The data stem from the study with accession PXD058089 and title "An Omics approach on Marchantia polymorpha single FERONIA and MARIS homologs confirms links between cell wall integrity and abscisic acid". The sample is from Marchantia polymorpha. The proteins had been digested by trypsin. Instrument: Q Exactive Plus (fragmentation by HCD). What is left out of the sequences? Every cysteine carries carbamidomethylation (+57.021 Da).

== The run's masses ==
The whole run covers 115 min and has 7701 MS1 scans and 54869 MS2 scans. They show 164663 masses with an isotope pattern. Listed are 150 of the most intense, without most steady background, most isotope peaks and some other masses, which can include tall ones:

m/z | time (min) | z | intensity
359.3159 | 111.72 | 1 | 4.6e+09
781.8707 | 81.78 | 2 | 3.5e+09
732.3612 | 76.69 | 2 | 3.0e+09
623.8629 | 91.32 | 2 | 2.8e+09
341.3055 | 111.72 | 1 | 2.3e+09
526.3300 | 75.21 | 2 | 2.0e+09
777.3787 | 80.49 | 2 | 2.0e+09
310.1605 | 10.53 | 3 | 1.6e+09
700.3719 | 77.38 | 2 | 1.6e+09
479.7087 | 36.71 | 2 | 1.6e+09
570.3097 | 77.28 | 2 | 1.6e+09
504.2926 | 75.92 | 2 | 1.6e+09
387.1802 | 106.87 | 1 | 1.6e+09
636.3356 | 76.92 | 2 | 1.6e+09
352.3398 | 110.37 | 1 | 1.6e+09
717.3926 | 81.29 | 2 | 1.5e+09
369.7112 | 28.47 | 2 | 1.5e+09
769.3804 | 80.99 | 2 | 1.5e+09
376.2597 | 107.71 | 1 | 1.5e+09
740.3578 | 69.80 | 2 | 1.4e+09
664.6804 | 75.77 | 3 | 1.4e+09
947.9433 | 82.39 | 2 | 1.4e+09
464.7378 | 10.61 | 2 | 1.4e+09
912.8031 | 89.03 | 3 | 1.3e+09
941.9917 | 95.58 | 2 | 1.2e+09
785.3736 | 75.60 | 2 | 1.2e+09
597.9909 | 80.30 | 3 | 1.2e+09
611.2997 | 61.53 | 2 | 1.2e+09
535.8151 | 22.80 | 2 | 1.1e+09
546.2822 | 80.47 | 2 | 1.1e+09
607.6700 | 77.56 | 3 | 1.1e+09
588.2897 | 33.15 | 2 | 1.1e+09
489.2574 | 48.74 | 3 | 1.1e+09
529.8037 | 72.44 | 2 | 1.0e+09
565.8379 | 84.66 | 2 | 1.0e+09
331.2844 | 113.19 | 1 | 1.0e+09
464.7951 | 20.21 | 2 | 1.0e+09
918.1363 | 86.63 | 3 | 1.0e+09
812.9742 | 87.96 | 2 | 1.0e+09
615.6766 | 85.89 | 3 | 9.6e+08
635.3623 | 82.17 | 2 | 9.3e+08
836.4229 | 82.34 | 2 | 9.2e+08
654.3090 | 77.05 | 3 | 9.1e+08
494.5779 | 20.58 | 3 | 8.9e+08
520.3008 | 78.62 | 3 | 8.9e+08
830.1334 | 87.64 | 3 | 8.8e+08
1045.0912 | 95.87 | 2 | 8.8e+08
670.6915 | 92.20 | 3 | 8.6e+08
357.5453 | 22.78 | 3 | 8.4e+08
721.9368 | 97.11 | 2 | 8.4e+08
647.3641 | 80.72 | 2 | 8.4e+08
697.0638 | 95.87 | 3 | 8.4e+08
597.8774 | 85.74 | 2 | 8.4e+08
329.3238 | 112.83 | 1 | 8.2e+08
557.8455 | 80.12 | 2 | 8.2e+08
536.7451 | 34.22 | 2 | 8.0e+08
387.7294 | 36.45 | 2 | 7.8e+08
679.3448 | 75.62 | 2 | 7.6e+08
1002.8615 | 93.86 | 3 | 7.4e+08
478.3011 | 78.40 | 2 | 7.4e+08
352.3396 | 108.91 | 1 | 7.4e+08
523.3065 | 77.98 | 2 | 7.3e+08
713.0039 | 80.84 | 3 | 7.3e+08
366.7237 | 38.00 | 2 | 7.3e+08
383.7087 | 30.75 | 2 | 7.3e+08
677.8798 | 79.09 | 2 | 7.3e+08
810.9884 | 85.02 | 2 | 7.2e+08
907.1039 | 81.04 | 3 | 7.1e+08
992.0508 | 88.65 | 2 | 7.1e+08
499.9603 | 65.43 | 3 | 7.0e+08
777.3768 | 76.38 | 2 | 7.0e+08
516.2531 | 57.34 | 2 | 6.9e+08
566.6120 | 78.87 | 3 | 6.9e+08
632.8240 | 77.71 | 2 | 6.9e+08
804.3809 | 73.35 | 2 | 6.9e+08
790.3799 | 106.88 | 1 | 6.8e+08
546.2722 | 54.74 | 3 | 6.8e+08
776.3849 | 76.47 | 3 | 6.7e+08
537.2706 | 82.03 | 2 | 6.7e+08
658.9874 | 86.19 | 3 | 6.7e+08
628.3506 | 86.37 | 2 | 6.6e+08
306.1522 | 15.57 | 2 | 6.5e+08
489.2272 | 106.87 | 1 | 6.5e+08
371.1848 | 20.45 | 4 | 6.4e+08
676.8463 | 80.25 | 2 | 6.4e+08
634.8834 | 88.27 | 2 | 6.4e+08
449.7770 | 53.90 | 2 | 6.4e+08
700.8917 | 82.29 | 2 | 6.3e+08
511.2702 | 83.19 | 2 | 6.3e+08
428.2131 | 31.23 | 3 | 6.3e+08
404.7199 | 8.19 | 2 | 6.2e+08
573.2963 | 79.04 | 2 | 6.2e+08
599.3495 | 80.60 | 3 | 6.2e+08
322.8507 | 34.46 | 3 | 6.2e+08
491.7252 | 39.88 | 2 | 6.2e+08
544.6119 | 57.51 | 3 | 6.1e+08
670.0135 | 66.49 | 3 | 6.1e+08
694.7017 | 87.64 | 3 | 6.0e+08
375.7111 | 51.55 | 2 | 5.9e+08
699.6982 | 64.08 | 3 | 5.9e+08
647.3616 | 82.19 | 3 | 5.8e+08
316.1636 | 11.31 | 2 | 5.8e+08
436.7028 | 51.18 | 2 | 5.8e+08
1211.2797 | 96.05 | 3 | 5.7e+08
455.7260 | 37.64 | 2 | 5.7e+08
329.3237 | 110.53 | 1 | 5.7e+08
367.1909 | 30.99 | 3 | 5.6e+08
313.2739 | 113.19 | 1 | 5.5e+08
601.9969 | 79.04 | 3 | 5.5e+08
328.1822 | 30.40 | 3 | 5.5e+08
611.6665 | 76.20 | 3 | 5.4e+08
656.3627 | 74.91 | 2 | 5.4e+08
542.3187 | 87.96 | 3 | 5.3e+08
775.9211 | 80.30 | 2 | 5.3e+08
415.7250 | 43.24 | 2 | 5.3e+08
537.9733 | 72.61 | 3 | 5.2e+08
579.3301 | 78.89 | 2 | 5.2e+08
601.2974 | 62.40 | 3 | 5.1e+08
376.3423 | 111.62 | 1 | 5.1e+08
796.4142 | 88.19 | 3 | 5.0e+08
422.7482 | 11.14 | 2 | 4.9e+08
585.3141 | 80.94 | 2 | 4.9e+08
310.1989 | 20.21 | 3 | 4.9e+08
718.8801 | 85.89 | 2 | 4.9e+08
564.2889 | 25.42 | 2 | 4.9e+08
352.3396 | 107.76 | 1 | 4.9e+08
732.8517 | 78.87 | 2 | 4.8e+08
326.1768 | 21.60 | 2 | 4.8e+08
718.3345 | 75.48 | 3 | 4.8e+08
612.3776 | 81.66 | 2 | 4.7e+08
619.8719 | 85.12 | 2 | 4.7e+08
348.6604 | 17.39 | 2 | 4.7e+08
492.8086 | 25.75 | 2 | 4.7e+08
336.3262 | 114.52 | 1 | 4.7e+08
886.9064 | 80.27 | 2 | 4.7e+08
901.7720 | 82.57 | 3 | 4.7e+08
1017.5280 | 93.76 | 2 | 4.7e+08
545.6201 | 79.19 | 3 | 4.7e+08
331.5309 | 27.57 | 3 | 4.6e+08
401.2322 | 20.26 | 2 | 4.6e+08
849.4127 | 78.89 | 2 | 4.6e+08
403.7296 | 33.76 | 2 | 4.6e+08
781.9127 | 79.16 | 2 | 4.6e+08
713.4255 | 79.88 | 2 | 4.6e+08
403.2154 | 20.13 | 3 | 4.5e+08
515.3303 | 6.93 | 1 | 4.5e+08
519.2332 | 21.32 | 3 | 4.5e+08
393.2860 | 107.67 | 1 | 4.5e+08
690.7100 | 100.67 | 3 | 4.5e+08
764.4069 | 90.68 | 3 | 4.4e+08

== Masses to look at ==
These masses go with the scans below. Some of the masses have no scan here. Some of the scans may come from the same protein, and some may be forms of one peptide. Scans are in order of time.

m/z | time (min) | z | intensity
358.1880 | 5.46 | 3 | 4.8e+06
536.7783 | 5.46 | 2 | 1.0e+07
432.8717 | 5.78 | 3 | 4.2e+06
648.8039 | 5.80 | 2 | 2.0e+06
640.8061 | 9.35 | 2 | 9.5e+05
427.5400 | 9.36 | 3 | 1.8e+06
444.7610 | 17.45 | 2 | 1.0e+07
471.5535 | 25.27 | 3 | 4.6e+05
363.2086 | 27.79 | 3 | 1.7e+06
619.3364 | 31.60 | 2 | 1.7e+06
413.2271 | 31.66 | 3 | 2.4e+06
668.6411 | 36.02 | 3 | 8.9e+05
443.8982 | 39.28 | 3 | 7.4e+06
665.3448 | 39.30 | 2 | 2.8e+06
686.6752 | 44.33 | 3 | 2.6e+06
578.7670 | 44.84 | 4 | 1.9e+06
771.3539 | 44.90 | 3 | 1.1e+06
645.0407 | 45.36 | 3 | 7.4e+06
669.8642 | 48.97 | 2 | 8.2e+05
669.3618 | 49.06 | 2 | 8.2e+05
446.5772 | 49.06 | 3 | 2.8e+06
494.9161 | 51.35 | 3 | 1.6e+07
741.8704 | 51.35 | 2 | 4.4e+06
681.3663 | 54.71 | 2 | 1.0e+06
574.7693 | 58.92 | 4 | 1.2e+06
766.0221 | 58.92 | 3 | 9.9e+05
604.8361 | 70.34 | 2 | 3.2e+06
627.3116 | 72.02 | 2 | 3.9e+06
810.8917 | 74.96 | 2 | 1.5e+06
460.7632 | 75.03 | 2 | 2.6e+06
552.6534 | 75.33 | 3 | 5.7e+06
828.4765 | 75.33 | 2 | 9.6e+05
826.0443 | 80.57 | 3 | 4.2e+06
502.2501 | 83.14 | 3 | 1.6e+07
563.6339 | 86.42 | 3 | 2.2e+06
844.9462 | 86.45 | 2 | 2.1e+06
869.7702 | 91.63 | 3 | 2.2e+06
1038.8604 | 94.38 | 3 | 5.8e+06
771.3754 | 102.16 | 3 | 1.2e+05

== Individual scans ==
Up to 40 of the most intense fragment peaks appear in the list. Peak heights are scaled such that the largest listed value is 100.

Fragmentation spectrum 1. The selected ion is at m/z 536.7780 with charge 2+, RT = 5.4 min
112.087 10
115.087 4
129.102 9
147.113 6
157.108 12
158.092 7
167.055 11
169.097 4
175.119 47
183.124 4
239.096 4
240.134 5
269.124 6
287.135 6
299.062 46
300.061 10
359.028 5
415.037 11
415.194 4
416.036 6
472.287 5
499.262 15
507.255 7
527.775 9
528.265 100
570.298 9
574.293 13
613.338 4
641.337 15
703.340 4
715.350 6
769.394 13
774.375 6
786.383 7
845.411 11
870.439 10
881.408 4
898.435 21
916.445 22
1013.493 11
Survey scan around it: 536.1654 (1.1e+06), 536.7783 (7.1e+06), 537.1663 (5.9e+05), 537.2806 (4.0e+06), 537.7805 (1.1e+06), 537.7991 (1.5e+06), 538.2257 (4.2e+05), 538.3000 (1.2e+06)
Rank 1: RAAAEAAQER, probability 99%
Protein: Uncharacterized protein (AXG93_537s1040, A0A176WE81)
Assignments: y1 (175.12), y5 (574.29), y6 (703.34), y7 (774.38), y8 (845.41), y9 (916.45), b5 (499.26), b6 (570.30), b7 (641.34), b8 (769.39), b9 (898.44), y1-H2O (157.11), y1-NH3 (158.09), y2-NH3 (287.14), y3-NH3 (415.19), b9-NH3 (881.41), a7 (613.34), a9 (870.44), prec-H2O++ (527.78), prec-NH3++ (528.27), Imm-R-NH3 (112.09)

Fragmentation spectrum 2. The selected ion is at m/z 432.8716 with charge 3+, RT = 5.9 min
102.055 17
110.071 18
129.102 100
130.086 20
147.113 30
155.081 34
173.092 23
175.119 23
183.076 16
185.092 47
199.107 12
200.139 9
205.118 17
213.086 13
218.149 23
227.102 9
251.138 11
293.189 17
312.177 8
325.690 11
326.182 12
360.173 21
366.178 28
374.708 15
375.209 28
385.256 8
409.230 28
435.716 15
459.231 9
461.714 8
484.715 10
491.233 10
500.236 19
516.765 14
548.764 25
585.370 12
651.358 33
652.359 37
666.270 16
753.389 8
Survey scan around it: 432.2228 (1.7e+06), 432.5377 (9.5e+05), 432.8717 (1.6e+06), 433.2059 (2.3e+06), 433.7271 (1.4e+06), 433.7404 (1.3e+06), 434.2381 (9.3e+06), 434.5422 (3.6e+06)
Rank 1: EAPEGERPM[Oxidation]HK, probability 90%
Protein: Uncharacterized protein (AXG93_537s1040, A0A176WE81)
Assignments: y1 (147.11), y7++ (435.72), y8++ (500.24), y9++ (548.76), y9+++ (366.18), y1-H2O (129.10), y1-NH3 (130.09), y8-H2O++ (491.23), y9-CH4SO++ (516.77), b2-H2O (183.08), a1 (102.06), a2 (173.09), Imm-H (110.07)

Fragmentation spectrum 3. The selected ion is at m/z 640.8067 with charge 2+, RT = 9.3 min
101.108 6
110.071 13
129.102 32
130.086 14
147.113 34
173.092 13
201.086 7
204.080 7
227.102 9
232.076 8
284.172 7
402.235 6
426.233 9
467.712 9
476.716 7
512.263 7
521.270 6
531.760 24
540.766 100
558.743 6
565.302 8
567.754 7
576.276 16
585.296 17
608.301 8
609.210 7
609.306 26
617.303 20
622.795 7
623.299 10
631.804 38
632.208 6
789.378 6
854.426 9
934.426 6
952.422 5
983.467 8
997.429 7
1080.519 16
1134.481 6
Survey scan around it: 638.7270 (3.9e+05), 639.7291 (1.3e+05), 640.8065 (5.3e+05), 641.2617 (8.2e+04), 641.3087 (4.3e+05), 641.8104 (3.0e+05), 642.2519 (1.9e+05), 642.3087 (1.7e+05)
Rank 1: EAPEGERPMHK, probability 99%
Protein: Uncharacterized protein (AXG93_537s1040, A0A176WE81)
Assignments: y1 (147.11), y2 (284.17), y4 (512.26), y7 (854.43), y8 (983.47), y9 (1080.52), y9++ (540.77), y10++ (576.28), b2 (201.09), b9 (997.43), b10 (1134.48), b10++ (567.75), y1-H2O (129.10), y1-NH3 (130.09), y9-H2O++ (531.76), b10-H2O++ (558.74), a2 (173.09), prec-H2O++ (631.80), int(PE) (227.10), Imm-K (101.11), Imm-H (110.07)

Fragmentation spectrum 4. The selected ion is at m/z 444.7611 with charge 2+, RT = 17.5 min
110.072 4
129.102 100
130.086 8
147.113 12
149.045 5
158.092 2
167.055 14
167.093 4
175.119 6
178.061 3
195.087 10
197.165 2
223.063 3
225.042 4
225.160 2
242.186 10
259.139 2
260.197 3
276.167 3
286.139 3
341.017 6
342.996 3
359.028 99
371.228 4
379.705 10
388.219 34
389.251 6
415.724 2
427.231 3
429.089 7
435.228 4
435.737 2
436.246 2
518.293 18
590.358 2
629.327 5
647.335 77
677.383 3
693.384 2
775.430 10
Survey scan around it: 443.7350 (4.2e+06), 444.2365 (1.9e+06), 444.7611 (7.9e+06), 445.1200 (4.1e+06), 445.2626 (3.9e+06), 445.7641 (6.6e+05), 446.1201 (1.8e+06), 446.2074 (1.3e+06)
Rank 1: LKEEITR, probability 65%; or IKEELTR, probability 30%
Protein: Structural maintenance of chromosomes protein (Mp_1g29090, A0AAF6AVF5)
Assignments (first sequence): y1 (175.12), y2 (276.17), y3 (389.25), y4 (518.29), y5 (647.34), y6 (775.43), y6++ (388.22), b2 (242.19), b3 (371.23), y1-NH3 (158.09), y2-NH3 (259.14), y5-H2O (629.33), y6-NH3++ (379.71), b2-NH3 (225.16), prec-NH3++ (436.25)

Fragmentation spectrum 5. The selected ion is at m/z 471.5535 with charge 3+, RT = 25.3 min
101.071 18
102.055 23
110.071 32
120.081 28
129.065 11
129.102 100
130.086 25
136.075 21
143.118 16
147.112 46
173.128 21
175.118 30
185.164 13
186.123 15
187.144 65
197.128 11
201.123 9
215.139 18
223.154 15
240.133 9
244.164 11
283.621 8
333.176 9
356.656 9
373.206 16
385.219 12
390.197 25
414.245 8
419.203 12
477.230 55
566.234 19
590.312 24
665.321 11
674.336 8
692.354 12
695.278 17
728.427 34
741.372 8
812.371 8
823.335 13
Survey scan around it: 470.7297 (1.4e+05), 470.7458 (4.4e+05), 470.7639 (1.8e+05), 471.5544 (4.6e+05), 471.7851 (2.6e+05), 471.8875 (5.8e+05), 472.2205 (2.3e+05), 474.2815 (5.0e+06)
Rank 1: FRDM[Oxidation]EQLSGGEK, probability 99%
Protein: Structural maintenance of chromosomes protein (Mp_1g29090, A0AAF6AVF5)
Assignments: y1 (147.11), y3 (333.18), y4 (390.20), y5 (477.23), y6 (590.31), b3 (419.20), b4 (566.23), b4++ (283.62), b5 (695.28), b6 (823.34), y1-H2O (129.10), y1-NH3 (130.09), Imm-Q (101.07), Imm-E (102.06), Imm-F (120.08)

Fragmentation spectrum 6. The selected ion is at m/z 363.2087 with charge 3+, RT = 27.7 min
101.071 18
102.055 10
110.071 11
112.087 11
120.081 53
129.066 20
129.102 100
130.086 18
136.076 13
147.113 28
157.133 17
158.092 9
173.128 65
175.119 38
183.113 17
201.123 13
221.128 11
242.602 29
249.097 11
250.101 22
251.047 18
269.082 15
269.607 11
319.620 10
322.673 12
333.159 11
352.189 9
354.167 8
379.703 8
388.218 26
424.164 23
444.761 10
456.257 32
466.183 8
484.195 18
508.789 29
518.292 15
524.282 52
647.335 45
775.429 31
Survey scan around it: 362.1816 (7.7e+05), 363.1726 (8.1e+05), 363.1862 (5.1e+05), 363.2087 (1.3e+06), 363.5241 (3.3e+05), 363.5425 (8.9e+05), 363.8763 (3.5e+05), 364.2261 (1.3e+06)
Rank 1: AGAIKEELTR, probability 99%
Protein: a variant or close relative of Structural maintenance of chromosomes protein (Mp_1g29090, A0AAF6AVF5)
Assignments: y1 (175.12), y4 (518.29), y5 (647.34), y6 (775.43), y6++ (388.22), y7++ (444.76), y9++ (508.79), b2 (129.07), y1-NH3 (158.09), y6-NH3++ (379.70), a2 (101.07), Imm-E (102.06), Imm-R-NH3 (112.09)

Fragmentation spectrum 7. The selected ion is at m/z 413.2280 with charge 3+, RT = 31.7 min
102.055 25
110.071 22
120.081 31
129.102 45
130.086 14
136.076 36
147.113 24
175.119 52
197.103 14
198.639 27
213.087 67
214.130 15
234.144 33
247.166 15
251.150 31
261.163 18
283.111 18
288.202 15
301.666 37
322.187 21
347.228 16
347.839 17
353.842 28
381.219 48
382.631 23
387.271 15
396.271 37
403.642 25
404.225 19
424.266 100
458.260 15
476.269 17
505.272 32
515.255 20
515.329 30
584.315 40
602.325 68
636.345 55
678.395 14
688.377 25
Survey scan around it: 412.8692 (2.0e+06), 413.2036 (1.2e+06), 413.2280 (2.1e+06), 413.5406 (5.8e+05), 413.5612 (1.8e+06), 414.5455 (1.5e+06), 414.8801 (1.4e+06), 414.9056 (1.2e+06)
Rank 1: GRPIPDPTQTR, probability 99%
Protein: Uncharacterized protein (AXG93_537s1040, A0A176WE81)
Assignments: y1 (175.12), y3 (404.23), y4 (505.27), y5 (602.33), y5++ (301.67), b2 (214.13), b4 (424.27), b5++ (261.16), b6 (636.35), y5-H2O (584.32), b2-NH3 (197.10), a4 (396.27)

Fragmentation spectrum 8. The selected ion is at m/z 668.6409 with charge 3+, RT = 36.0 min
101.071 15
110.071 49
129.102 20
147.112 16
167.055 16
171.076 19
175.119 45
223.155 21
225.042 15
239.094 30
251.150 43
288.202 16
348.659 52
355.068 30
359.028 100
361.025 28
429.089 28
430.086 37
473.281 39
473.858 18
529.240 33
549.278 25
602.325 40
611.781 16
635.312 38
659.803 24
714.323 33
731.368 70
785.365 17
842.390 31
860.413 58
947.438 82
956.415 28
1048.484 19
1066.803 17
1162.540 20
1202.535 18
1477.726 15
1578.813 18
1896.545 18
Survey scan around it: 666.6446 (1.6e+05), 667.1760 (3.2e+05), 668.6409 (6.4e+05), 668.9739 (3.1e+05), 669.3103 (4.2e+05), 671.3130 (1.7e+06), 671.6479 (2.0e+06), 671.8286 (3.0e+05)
Rank 1: HLQSTM[Oxidation]AGNTSEEENALR, probability 99%
Protein: HIT domain-containing protein (AXG93_3459s1110, A0A176W4B2)
Assignments: y1 (175.12), y2 (288.20), y4 (473.28), y5 (602.33), y6 (731.37), y7 (860.41), y8 (947.44), y9 (1048.48), y10 (1162.54), b2 (251.15), b6 (714.32), b7 (785.37), b8 (842.39), b9 (956.42), b10++ (529.24), y11-NH3 (1202.54), b5-H2O (549.28), b6-H2O++ (348.66), a2 (223.16), Imm-Q (101.07), Imm-H (110.07)

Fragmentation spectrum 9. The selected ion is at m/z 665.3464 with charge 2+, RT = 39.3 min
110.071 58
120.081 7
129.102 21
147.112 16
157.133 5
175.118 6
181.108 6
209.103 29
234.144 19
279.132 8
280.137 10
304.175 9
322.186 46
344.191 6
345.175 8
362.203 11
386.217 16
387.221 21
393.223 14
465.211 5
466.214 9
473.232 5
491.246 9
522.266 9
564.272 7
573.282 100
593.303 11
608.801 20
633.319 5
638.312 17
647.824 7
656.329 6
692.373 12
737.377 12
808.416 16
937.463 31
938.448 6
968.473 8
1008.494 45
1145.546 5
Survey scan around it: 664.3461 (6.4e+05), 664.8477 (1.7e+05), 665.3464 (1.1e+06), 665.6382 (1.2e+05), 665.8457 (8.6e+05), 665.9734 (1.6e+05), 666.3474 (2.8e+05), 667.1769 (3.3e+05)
Rank 1: LAHAEAVFEQSK, probability 99%
Protein: Uncharacterized protein (AXG93_537s1040, A0A176WE81)
Assignments: y1 (147.11), y2 (234.14), y3 (362.20), y4 (491.25), y5 (638.31), y6 (737.38), y7 (808.42), y8 (937.46), y9 (1008.49), y10 (1145.55), y10++ (573.28), y11++ (608.80), b3 (322.19), b4 (393.22), b5 (522.27), b6 (593.30), b7 (692.37), b9 (968.47), y1-H2O (129.10), y3-H2O (344.19), y3-NH3 (345.18), y4-H2O (473.23), y10-H2O++ (564.27), b3-H2O (304.18), a2 (157.13), prec-H2O++ (656.33), int(AH-CO) (181.11), int(AH) (209.10), Imm-H (110.07), Imm-F (120.08)

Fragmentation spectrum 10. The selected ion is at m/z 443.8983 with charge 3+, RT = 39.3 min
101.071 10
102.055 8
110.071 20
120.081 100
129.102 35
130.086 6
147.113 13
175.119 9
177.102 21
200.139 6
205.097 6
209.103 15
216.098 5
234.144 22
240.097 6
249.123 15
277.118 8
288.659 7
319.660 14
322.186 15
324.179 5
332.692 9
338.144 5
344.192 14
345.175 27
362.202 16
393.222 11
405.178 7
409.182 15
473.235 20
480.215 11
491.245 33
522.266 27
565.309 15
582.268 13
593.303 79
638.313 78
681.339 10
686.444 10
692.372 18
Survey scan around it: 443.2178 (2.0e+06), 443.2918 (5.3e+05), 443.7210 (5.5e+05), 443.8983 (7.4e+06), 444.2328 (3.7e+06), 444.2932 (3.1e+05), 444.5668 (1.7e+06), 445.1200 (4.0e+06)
The same neutral mass as scan 9, in a different charge state and at about the same time. The peaks in common include scan 9's b5, b6, b7, y1, y2, y3, y4 and y5.
Rank 1: LAHAEAVFEQSK, probability 99%
Protein: Uncharacterized protein (AXG93_537s1040, A0A176WE81)
Assignments: y1 (147.11), y2 (234.14), y3 (362.20), y4 (491.25), y5 (638.31), y5++ (319.66), b3 (322.19), b4 (393.22), b5 (522.27), b6 (593.30), b7 (692.37), y1-H2O (129.10), y1-NH3 (130.09), y3-H2O (344.19), y3-NH3 (345.18), y4-H2O (473.24), a6 (565.31), int(AH) (209.10), int(QS) (216.10), int(FE-CO) (249.12), int(FE) (277.12), int(HAE) (338.14), int(FEQ) (405.18), int(AHAE) (409.18), Imm-Q (101.07), Imm-E (102.06), Imm-H (110.07), Imm-F (120.08)

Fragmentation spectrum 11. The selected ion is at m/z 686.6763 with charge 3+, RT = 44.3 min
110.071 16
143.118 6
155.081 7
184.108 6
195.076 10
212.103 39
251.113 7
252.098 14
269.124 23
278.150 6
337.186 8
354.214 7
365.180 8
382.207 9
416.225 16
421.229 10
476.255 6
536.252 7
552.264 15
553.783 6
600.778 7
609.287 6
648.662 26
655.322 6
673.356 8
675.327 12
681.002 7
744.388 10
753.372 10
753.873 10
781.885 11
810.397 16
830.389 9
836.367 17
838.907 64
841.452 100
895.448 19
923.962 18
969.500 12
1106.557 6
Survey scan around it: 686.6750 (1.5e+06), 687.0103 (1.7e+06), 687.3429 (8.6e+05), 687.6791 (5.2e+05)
Rank 1: NPGLGGGPSSGAHQPAGSLPSGR, probability 99%
Protein: NOT2/NOT3/NOT5 C-terminal domain-containing protein (Mp_1g21150, A0AAF6ASJ6)
Assignments: y4 (416.23), y7 (673.36), y7++ (337.19), y8 (744.39), y9 (841.45), y9++ (421.23), y10 (969.50), y11 (1106.56), y11++ (553.78), y16++ (753.37), y17++ (781.89), y18++ (810.40), y19++ (838.91), y20++ (895.45), y21++ (923.96), y22+++ (648.66), b2 (212.10), b3 (269.12), b4 (382.21), b14++ (609.29), y10-H2O++ (476.26), y19-NH3++ (830.39), b2-NH3 (195.08), b3-H2O (251.11), b3-NH3 (252.10), b4-NH3 (365.18), b7-NH3 (536.25), b14-NH3++ (600.78), a2 (184.11), a4 (354.21), prec-NH3+++ (681.00), int(PG) (155.08), Imm-H (110.07), y16++ 13C (753.87)

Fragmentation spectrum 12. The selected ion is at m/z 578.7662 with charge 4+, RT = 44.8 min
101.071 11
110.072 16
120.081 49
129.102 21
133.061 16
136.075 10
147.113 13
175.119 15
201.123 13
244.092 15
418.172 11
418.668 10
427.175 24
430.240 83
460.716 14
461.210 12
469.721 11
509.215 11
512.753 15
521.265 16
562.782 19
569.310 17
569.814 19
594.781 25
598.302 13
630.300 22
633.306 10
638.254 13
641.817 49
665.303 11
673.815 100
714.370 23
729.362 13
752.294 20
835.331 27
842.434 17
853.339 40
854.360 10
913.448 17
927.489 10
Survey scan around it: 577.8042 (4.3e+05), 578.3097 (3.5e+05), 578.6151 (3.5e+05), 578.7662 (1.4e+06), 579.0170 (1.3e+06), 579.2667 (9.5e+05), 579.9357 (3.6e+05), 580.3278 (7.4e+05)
Rank 1: DQQHENTLSAM[Oxidation]QAQHFPTGR, probability 99%
Protein: NOT2/NOT3/NOT5 C-terminal domain-containing protein (Mp_1g21150, A0AAF6ASJ6)
Assignments: y1 (175.12), y4 (430.24), y6 (714.37), y9++ (521.27), y10++ (594.78), y11++ (630.30), y12++ (673.82), b2 (244.09), b5 (638.25), b6 (752.29), b7 (853.34), b7++ (427.18), y9-NH3++ (512.75), y10-CH4SO++ (562.78), y11-CH4SO++ (598.30), y12-CH4SO++ (641.82), y12-NH3++ (665.30), b7-H2O (835.33), b7-H2O++ (418.17), int(LS) (201.12), Imm-Q (101.07), Imm-H (110.07), Imm-F (120.08)

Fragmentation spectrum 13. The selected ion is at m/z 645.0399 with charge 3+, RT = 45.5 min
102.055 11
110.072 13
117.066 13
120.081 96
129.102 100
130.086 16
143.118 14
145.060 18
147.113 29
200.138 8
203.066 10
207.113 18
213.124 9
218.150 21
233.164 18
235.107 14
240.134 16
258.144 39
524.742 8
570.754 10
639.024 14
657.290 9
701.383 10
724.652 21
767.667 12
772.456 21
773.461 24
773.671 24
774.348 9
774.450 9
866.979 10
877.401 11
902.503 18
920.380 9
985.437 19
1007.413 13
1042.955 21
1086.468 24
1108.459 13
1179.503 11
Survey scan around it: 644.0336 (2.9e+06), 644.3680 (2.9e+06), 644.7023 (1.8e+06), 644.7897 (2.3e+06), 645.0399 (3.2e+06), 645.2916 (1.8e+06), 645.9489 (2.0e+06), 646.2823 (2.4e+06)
Rank 1: KAVESSVISEKPSTIVQK as its M+3 isotope, probability 75%
Protein: VPS9 domain-containing protein (AXG93_4875s1520, A0A176WQ45), if the peptide is right
Assignments: y1 (147.11), y7 (772.46), b2 (200.14), b5++ (258.14), b7 (701.38), y1-H2O (129.10), y1-NH3 (130.09), Imm-E (102.06), y7 13C (773.46)

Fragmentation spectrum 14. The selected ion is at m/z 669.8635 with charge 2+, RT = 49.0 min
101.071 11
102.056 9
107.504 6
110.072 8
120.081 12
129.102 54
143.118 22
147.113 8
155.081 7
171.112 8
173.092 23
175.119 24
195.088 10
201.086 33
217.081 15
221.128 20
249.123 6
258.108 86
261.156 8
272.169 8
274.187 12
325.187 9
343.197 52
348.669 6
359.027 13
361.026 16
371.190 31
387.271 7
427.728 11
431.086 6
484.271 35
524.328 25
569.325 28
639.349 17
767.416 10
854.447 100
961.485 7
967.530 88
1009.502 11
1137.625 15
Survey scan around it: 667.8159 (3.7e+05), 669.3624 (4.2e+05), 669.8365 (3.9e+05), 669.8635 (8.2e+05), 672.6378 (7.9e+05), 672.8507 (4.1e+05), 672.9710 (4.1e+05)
Rank 1: AEGIISQDHLVR as its M+1 isotope, probability 99%
Protein: Uncharacterized protein (AXG93_537s1040, A0A176WE81)
Assignments: y1 (175.12), y2 (274.19), y3 (387.27), y4 (524.33), y5 (639.35), y6 (767.42), y7 (854.45), y7++ (427.73), y8 (967.53), y10 (1137.63), y10++ (569.33), b2 (201.09), b3 (258.11), b4 (371.19), b5 (484.27), a2 (173.09), a4 (343.20), int(GI-CO) (143.12), int(GI) (171.11), Imm-Q (101.07), Imm-E (102.06), Imm-H (110.07)

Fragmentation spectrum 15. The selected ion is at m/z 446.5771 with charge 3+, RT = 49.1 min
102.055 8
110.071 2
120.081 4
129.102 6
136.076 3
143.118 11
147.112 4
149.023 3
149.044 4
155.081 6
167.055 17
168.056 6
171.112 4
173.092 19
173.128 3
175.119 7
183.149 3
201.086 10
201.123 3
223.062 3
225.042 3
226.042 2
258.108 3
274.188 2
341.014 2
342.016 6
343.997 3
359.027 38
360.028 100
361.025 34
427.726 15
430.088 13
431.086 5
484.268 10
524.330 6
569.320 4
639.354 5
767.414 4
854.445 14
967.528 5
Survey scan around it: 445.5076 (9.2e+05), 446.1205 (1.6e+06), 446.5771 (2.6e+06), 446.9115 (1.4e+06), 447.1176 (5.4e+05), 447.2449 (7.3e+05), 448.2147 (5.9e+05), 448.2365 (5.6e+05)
Rank 1: AEGIISQDHLVR, probability 99%
Protein: Uncharacterized protein (AXG93_537s1040, A0A176WE81)
Assignments: y1 (175.12), y2 (274.19), y4 (524.33), y5 (639.35), y6 (767.41), y7 (854.45), y7++ (427.73), y8 (967.53), y10++ (569.32), b2 (201.09), b3 (258.11), a2 (173.09), Imm-E (102.06), Imm-H (110.07)

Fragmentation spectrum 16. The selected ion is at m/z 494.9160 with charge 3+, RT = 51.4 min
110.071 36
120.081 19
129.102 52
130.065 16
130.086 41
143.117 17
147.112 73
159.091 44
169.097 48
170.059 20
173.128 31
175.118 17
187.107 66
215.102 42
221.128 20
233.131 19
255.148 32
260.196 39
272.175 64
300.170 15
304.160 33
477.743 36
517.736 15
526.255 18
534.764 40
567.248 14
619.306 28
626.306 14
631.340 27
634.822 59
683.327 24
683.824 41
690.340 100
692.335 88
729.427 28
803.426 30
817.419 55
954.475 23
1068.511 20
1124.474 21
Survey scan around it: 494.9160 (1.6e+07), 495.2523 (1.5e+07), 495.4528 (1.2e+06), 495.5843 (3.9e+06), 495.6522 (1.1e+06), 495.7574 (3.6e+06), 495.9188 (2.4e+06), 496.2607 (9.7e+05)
Rank 1: VDSINHWNEQIK, probability 99%
Protein: Uncharacterized protein (AXG93_537s1040, A0A176WE81)
Assignments: y1 (147.11), y2 (260.20), y5 (631.34), y6 (817.42), y7 (954.48), y7++ (477.74), y8 (1068.51), y8++ (534.76), y10++ (634.82), y11++ (692.34), b2 (215.10), y1-H2O (129.10), y1-NH3 (130.09), y8-NH3++ (526.26), y10-NH3++ (626.31), y11-H2O++ (683.33), y11-NH3++ (683.82), a2 (187.11), Imm-H (110.07), Imm-W (159.09)

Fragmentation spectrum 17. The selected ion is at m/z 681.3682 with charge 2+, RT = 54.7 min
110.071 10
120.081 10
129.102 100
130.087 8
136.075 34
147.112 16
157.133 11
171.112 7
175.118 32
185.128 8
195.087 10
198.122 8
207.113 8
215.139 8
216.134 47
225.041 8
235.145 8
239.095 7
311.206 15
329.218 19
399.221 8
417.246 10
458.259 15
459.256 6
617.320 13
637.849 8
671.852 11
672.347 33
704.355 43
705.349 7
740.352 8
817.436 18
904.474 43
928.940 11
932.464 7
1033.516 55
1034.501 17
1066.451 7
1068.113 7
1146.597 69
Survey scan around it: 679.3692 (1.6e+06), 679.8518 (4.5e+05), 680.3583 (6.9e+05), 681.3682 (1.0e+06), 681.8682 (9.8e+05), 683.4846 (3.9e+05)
Rank 1: SKLESISAEIER, probability 99%
Protein: Structural maintenance of chromosomes protein (Mp_1g29090, A0AAF6AVF5)
Assignments: y1 (175.12), y3 (417.25), y5 (617.32), y6 (704.36), y7 (817.44), y8 (904.47), y9 (1033.52), y10 (1146.60), y11++ (637.85), b2 (216.13), b3 (329.22), b4 (458.26), b2-H2O (198.12), b3-H2O (311.21)

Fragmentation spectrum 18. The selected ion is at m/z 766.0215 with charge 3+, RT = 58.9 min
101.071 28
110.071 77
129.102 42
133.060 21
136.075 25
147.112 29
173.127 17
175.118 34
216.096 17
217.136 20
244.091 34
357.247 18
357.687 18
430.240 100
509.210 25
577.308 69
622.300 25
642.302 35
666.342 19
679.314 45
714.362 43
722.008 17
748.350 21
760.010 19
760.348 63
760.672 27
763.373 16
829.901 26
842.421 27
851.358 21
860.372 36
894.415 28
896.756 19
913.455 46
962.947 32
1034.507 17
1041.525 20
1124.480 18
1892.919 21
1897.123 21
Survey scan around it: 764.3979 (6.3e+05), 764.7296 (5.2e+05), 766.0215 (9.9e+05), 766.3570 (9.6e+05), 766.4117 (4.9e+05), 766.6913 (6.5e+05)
Against scan 12, this peptide measures about 15.99 Da lighter. The peaks in common include that scan's b2, y1, y4 and y6. Shifted by that mass, divided by the ion's charge: scan 12's y11++ to 622.30.
Rank 1: DQQHENTLSAMQAQHFPTGR, probability 99%
Protein: NOT2/NOT3/NOT5 C-terminal domain-containing protein (Mp_1g21150, A0AAF6ASJ6)
Assignments: y1 (175.12), y4 (430.24), y5 (577.31), y6 (714.36), y6++ (357.69), y7 (842.42), y8 (913.46), y9 (1041.53), y11++ (622.30), y15++ (829.90), y16++ (894.42), y17++ (962.95), y17+++ (642.30), b2 (244.09), b4 (509.21), b10 (1124.48), b15++ (860.37), b15-H2O++ (851.36), a2 (216.10), prec-H2O+++ (760.01), prec-NH3+++ (760.35), Imm-Q (101.07), Imm-H (110.07)

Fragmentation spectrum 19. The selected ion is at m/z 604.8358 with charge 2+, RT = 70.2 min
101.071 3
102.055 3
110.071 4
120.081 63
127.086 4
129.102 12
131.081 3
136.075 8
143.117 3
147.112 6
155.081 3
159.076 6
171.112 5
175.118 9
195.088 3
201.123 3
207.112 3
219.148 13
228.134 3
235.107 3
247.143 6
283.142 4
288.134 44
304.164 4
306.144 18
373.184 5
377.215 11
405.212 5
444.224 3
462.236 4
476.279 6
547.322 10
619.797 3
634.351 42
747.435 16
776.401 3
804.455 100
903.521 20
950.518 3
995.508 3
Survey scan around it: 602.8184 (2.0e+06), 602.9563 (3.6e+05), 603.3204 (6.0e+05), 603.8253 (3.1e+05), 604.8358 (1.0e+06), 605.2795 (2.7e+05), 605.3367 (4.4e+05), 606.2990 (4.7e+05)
Rank 1: ASFVGISAVTTR, probability 99%
Protein: glycerol kinase (Mp_6g11420, A0AAF6BQX4)
Assignments: y1 (175.12), y3 (377.22), y4 (476.28), y5 (547.32), y6 (634.35), y7 (747.44), y8 (804.46), y9 (903.52), b2 (159.08), b3 (306.14), b4 (405.21), b5 (462.24), b3-H2O (288.13), b5-H2O (444.22), a2 (131.08), int(GI-CO) (143.12), int(GI) (171.11), int(IS) (201.12), int(SF-CO) (207.11), int(FV-CO) (219.15), int(SF) (235.11), int(FV) (247.14), int(FVG) (304.16), Imm-F (120.08)

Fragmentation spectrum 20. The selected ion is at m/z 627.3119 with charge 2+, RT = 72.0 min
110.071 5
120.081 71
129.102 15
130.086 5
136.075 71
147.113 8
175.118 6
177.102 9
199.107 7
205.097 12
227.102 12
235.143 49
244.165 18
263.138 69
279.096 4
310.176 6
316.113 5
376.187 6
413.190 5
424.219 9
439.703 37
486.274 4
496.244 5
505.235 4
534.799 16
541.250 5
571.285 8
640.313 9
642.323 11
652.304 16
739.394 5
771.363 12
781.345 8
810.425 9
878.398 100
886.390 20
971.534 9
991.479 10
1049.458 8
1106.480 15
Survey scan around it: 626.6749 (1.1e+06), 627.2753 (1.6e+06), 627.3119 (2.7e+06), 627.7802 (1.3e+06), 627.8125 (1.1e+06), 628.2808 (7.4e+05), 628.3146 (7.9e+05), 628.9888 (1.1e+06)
Rank 1: VYIPEFESGGR, probability 99%
Protein: Uncharacterized protein (AXG93_537s1040, A0A176WE81)
Assignments: y1 (175.12), y5 (505.24), y6 (652.30), y7 (781.35), y8 (878.40), y8++ (439.70), y9 (991.48), y9++ (496.24), b2 (263.14), a2 (235.14), int(PE-CO) (199.11), int(PE) (227.10), Imm-F (120.08), Imm-Y (136.08)

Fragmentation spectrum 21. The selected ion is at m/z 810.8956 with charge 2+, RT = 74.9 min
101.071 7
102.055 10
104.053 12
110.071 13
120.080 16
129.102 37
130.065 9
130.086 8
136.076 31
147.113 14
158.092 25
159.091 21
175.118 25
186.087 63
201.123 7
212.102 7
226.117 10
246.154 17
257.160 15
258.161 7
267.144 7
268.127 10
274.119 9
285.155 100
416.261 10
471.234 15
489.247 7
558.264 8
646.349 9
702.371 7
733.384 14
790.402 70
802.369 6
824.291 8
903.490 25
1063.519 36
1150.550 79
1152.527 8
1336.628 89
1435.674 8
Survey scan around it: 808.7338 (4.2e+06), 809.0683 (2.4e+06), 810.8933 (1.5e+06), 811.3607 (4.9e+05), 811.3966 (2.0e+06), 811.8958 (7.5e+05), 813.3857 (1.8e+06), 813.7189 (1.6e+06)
Rank 1: NAVWSCLGSTEAVAR, probability 99%
Protein: glycerol kinase (Mp_6g11420, A0AAF6BQX4)
Assignments: y1 (175.12), y2 (246.15), y4 (416.26), y6 (646.35), y7 (733.38), y8 (790.40), y9 (903.49), y10 (1063.52), y11 (1150.55), y12 (1336.63), b2 (186.09), b3 (285.16), b4 (471.23), b5 (558.26), b3-H2O (267.14), b3-NH3 (268.13), a2 (158.09), a3 (257.16), int(WS) (274.12), Imm-E (102.06), Imm-W (159.09)

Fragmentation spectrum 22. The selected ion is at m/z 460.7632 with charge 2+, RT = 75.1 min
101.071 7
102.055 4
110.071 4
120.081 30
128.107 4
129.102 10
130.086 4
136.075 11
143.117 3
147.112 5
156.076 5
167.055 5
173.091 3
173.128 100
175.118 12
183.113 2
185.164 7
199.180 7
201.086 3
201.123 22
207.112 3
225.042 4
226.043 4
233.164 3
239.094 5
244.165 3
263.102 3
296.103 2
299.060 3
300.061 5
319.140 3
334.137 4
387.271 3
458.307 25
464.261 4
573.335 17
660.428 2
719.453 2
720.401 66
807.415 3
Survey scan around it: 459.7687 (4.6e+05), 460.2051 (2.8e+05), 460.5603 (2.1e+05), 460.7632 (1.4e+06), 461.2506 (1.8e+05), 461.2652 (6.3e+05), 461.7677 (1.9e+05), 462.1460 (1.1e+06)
Rank 1: TVFDALVR, probability 99%
Protein: Non-specific serine/threonine protein kinase (Mp_5g23620, A0AAF6BLJ2)
Assignments: y1 (175.12), y3 (387.27), y4 (458.31), y5 (573.34), y6 (720.40), b2 (201.12), b2-H2O (183.11), a2 (173.13), int(FD) (263.10), int(FDA) (334.14), Imm-F (120.08)

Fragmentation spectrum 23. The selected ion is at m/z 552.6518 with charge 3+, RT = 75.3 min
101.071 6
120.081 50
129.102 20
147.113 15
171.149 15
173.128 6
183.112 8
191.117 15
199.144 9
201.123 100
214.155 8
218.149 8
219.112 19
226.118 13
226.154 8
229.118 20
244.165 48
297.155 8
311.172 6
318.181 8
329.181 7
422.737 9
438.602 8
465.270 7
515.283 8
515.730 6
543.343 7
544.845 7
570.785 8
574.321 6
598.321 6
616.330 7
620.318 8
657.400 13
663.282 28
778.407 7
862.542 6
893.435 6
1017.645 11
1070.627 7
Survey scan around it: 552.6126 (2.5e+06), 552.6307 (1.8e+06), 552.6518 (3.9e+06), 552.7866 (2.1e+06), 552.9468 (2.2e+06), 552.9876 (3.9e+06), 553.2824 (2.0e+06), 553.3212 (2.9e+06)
Rank 1: DINPQAPTHIVIIPK, probability 90%
Protein: HIT domain-containing protein (AXG93_3459s1110, A0A176W4B2)
Assignments: y1 (147.11), y2 (244.17), y9 (1017.65), y10++ (544.85), y12++ (657.40), y12+++ (438.60), b2 (229.12), y1-H2O (129.10), y2-H2O (226.15), a2 (201.12), int(PQA) (297.16), Imm-Q (101.07)

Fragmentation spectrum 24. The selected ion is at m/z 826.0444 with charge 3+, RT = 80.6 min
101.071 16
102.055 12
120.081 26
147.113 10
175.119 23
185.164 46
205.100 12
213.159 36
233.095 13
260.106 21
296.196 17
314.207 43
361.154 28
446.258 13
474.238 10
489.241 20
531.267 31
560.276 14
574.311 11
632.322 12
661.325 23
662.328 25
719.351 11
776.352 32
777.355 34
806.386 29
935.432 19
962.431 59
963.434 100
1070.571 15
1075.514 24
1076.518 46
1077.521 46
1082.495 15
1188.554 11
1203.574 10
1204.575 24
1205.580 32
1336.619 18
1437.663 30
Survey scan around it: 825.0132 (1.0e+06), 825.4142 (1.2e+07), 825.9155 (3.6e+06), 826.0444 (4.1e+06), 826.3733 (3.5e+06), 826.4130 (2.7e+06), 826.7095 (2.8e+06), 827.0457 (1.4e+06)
Rank 1: EHPLWATATEEEFESSGEGLEK, probability 90%
Protein: VPS9 domain-containing protein (AXG93_4875s1520, A0A176WQ45)
Assignments: y1 (147.11), y4 (446.26), y6 (632.32), y7 (719.35), y8 (806.39), y9 (935.43), y10 (1082.50), a1 (102.06), Imm-F (120.08)

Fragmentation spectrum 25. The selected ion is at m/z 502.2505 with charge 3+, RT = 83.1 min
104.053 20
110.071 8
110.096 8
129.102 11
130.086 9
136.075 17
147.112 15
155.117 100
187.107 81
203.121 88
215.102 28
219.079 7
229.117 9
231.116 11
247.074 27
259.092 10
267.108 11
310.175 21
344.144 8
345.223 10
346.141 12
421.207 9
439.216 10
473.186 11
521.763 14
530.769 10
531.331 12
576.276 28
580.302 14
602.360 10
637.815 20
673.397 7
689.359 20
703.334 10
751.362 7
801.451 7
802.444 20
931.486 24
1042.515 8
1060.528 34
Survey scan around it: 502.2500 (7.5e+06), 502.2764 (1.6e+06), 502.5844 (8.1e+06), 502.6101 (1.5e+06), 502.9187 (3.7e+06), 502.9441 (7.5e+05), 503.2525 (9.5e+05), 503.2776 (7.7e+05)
Rank 1: VMDVEELLHEYK, probability 99%
Protein: VPS9 domain-containing protein (AXG93_4875s1520, A0A176WQ45)
Assignments: y1 (147.11), y2 (310.18), y3 (439.22), y4 (576.28), y5 (689.36), y6 (802.44), y7 (931.49), y8 (1060.53), y8++ (530.77), y9++ (580.30), y10++ (637.82), y11++ (703.33), b2 (231.12), b3 (346.14), y1-H2O (129.10), y1-NH3 (130.09), y3-H2O (421.21), y8-H2O (1042.52), y8-H2O++ (521.76), a2 (203.12), int(DV-CO) (187.11), int(DV) (215.10), int(MD-CO) (219.08), int(VE) (229.12), int(MD) (247.07), int(EE) (259.09), int(HE) (267.11), int(DVE) (344.14), int(DVEE) (473.19), Imm-M (104.05), Imm-H (110.07), Imm-Y (136.08)

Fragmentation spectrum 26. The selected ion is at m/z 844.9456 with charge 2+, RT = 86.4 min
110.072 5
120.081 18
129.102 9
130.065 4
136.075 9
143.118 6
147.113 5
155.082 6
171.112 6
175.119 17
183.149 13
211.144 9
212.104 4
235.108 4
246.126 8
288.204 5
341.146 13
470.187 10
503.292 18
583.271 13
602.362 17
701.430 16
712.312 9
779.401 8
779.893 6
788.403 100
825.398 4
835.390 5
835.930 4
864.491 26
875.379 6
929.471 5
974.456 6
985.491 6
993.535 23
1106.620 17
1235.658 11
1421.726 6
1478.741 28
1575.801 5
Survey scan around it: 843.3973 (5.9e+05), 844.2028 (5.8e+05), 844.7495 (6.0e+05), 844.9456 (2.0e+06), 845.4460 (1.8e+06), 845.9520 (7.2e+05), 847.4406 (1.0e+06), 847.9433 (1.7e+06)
Rank 1: IPGGEELEYVVSLQR, probability 99%
Protein: peptidylprolyl isomerase (AXG93_339s1000, A0A176WBT0)
Assignments: y1 (175.12), y4 (503.29), y5 (602.36), y6 (701.43), y7 (864.49), y8 (993.54), y9 (1106.62), y10 (1235.66), y12 (1421.73), y13 (1478.74), y14 (1575.80), y14++ (788.40), b2 (211.14), b6 (583.27), b8 (825.40), y14-H2O++ (779.40), y14-NH3++ (779.89), a2 (183.15), int(PG) (155.08), int(PGG) (212.10), int(PGGE) (341.15), int(PGGEE) (470.19), Imm-Y (136.08)

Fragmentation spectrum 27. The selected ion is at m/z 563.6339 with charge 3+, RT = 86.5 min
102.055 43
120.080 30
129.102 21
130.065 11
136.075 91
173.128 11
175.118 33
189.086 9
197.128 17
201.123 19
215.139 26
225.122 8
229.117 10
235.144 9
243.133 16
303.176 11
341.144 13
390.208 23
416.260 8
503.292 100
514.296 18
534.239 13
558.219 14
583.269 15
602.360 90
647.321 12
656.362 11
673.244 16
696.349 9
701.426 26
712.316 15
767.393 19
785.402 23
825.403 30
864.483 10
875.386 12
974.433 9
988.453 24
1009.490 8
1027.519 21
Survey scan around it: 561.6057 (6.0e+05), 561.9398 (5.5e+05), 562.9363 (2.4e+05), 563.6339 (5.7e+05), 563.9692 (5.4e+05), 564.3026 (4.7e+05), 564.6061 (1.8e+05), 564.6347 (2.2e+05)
Same neutral mass as scan 26, at another charge and at about the same time. Recurring here: scan 26's b6, b8, y1, y4, y5, y6 and y7.
Rank 1: IPGGEELEYVVSLQR, probability 99%
Protein: peptidylprolyl isomerase (AXG93_339s1000, A0A176WBT0)
Assignments: y1 (175.12), y2 (303.18), y3 (416.26), y4 (503.29), y5 (602.36), y6 (701.43), y7 (864.48), b6 (583.27), b7 (696.35), b8 (825.40), b9 (988.45), int(SL-CO) (173.13), int(SL) (201.12), int(EL-CO) (215.14), int(EL-H2O) (225.12), int(EL) (243.13), int(PGGE) (341.14), Imm-E (102.06), Imm-Y (136.08)

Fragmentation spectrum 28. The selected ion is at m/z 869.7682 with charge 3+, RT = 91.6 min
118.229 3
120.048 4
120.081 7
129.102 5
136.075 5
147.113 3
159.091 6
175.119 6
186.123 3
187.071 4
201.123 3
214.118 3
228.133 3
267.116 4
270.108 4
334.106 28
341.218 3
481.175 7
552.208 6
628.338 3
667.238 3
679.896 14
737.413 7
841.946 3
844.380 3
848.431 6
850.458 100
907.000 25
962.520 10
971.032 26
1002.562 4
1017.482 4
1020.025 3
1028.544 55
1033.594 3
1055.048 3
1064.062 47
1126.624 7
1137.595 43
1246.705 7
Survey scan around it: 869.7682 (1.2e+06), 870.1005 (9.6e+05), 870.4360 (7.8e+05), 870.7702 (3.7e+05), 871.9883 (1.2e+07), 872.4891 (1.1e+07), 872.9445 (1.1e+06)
Rank 1: DAM[Oxidation]FADQLPEDLSRPLYLVGGGAR, probability 90%
Protein: glycerol kinase (Mp_6g11420, A0AAF6BQX4)
Assignments: y1 (175.12), y13++ (679.90), y14++ (737.41), y16++ (850.46), y17++ (907.00), y18++ (971.03), y19++ (1028.54), y20++ (1064.06), y21++ (1137.60), b2 (187.07), b3 (334.11), b4 (481.18), b5 (552.21), b6 (667.24), y16-NH3++ (841.95), y18-NH3++ (962.52), y19-NH3++ (1020.03), y20-H2O++ (1055.05), b3-CH4SO (270.11), b8-CH4SO (844.38), prec-CH4SO+++ (848.43), int(LS) (201.12), int(VGG) (214.12), Imm-F (120.08), Imm-Y (136.08)

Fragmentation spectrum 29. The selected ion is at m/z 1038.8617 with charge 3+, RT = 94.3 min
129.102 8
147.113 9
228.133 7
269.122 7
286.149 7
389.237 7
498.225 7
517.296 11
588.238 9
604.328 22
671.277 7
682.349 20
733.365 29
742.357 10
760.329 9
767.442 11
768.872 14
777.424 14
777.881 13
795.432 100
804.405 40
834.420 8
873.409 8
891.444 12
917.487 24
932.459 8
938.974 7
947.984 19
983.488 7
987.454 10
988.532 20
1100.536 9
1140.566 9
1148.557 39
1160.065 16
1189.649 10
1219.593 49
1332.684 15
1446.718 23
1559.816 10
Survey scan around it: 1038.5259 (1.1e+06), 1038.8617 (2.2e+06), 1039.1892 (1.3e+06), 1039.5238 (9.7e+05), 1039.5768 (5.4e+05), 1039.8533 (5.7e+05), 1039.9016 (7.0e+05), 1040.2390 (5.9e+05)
Rank 1: no confident match

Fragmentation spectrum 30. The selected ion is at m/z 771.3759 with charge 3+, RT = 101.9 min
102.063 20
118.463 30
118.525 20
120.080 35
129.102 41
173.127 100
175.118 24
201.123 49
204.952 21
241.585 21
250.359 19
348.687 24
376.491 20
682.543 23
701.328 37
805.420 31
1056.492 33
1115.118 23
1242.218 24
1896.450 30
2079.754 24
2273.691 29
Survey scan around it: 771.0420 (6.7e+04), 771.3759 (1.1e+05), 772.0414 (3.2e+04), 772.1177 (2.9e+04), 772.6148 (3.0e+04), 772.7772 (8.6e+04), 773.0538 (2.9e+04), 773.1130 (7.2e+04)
Rank 1: unassigned

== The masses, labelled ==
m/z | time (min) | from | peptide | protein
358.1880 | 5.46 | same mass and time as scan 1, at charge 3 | RAAAEAAQER | Uncharacterized protein (A0A176WE81)
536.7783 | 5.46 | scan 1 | RAAAEAAQER | Uncharacterized protein (A0A176WE81)
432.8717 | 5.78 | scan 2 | EAPEGERPM[Oxidation]HK | Uncharacterized protein (A0A176WE81)
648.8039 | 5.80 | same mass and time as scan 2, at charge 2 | EAPEGERPM[Oxidation]HK | Uncharacterized protein (A0A176WE81)
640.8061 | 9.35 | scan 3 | EAPEGERPMHK | Uncharacterized protein (A0A176WE81)
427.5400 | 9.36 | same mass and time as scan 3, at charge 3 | EAPEGERPMHK | Uncharacterized protein (A0A176WE81)
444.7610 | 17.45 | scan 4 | LKEEITR (I or L uncertain) | Structural maintenance of chromosomes protein (A0AAF6AVF5)
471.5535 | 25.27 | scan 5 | FRDM[Oxidation]EQLSGGEK | Structural maintenance of chromosomes protein (A0AAF6AVF5)
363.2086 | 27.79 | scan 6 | AGAIKEELTR | a variant or close relative of Structural maintenance of chromosomes protein (A0AAF6AVF5)
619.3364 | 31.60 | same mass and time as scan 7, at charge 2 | GRPIPDPTQTR | Uncharacterized protein (A0A176WE81)
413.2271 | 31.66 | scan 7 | GRPIPDPTQTR | Uncharacterized protein (A0A176WE81)
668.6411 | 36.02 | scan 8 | HLQSTM[Oxidation]AGNTSEEENALR | HIT domain-containing protein (A0A176W4B2)
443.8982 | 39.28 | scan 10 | LAHAEAVFEQSK | Uncharacterized protein (A0A176WE81)
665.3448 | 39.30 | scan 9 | LAHAEAVFEQSK | Uncharacterized protein (A0A176WE81)
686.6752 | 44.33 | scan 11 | NPGLGGGPSSGAHQPAGSLPSGR | NOT2/NOT3/NOT5 C-terminal domain-containing protein (A0AAF6ASJ6)
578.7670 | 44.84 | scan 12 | DQQHENTLSAM[Oxidation]QAQHFPTGR | NOT2/NOT3/NOT5 C-terminal domain-containing protein (A0AAF6ASJ6)
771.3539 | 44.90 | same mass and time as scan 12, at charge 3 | DQQHENTLSAM[Oxidation]QAQHFPTGR | NOT2/NOT3/NOT5 C-terminal domain-containing protein (A0AAF6ASJ6)
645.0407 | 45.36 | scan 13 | KAVESSVISEKPSTIVQK as its M+3 isotope (uncertain) | VPS9 domain-containing protein (A0A176WQ45), if the peptide is right
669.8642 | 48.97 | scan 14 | AEGIISQDHLVR as its M+1 isotope | Uncharacterized protein (A0A176WE81)
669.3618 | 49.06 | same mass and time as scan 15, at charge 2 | AEGIISQDHLVR | Uncharacterized protein (A0A176WE81)
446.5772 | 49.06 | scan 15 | AEGIISQDHLVR | Uncharacterized protein (A0A176WE81)
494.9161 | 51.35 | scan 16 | VDSINHWNEQIK | Uncharacterized protein (A0A176WE81)
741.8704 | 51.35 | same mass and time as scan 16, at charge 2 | VDSINHWNEQIK | Uncharacterized protein (A0A176WE81)
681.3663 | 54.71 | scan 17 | SKLESISAEIER | Structural maintenance of chromosomes protein (A0AAF6AVF5)
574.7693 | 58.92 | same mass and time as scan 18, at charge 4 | DQQHENTLSAMQAQHFPTGR | NOT2/NOT3/NOT5 C-terminal domain-containing protein (A0AAF6ASJ6)
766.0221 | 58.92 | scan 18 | DQQHENTLSAMQAQHFPTGR | NOT2/NOT3/NOT5 C-terminal domain-containing protein (A0AAF6ASJ6)
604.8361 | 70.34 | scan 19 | ASFVGISAVTTR | glycerol kinase (A0AAF6BQX4)
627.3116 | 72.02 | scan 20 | VYIPEFESGGR | Uncharacterized protein (A0A176WE81)
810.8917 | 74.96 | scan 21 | NAVWSCLGSTEAVAR | glycerol kinase (A0AAF6BQX4)
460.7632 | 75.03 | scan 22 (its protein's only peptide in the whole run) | TVFDALVR | Non-specific serine/threonine protein kinase (A0AAF6BLJ2) (rests on one peptide)
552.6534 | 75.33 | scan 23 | DINPQAPTHIVIIPK | HIT domain-containing protein (A0A176W4B2)
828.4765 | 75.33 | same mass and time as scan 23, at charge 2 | DINPQAPTHIVIIPK | HIT domain-containing protein (A0A176W4B2)
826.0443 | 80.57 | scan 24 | EHPLWATATEEEFESSGEGLEK | VPS9 domain-containing protein (A0A176WQ45)
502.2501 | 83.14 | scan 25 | VMDVEELLHEYK | VPS9 domain-containing protein (A0A176WQ45)
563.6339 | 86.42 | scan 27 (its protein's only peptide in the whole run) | IPGGEELEYVVSLQR | peptidylprolyl isomerase (A0A176WBT0) (rests on one peptide)
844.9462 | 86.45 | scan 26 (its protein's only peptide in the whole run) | IPGGEELEYVVSLQR | peptidylprolyl isomerase (A0A176WBT0) (rests on one peptide)
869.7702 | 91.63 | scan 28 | DAM[Oxidation]FADQLPEDLSRPLYLVGGGAR | glycerol kinase (A0AAF6BQX4)
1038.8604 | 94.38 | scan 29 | unassigned | -
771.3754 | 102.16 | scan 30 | unassigned | -

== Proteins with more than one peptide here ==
- Scans 1, 2, 3, 7, 9, 10, 14, 15, 16 and 20: 7 peptides of Uncharacterized protein (AXG93_537s1040, A0A176WE81). These scans cover residues 46-56, 248-259, 262-272, 283-294, 324-333, 444-455 and 611-621 of its 757 residues.
- Scans 4, 5, 6 and 17: 4 peptides of Structural maintenance of chromosomes protein (Mp_1g29090, A0AAF6AVF5) or of its close relatives.
- Scans 8 and 23: 2 peptides of HIT domain-containing protein (AXG93_3459s1110, A0A176W4B2). These scans cover residues 50-67 and 109-123 of its 199 residues.
- Scans 11, 12 and 18: 2 peptides of NOT2/NOT3/NOT5 C-terminal domain-containing protein (Mp_1g21150, A0AAF6ASJ6). These scans cover residues 79-101 and 387-406 of its 723 residues.
- Scans 19, 21 and 28: 3 peptides of glycerol kinase (Mp_6g11420, A0AAF6BQX4). These scans cover residues 108-122, 427-438 and 458-481 of its 577 residues.
- Scans 24 and 25: 2 peptides of VPS9 domain-containing protein (AXG93_4875s1520, A0A176WQ45). These scans cover residues 69-90 and 375-386 of its 605 residues. Scan 13 may belong here too.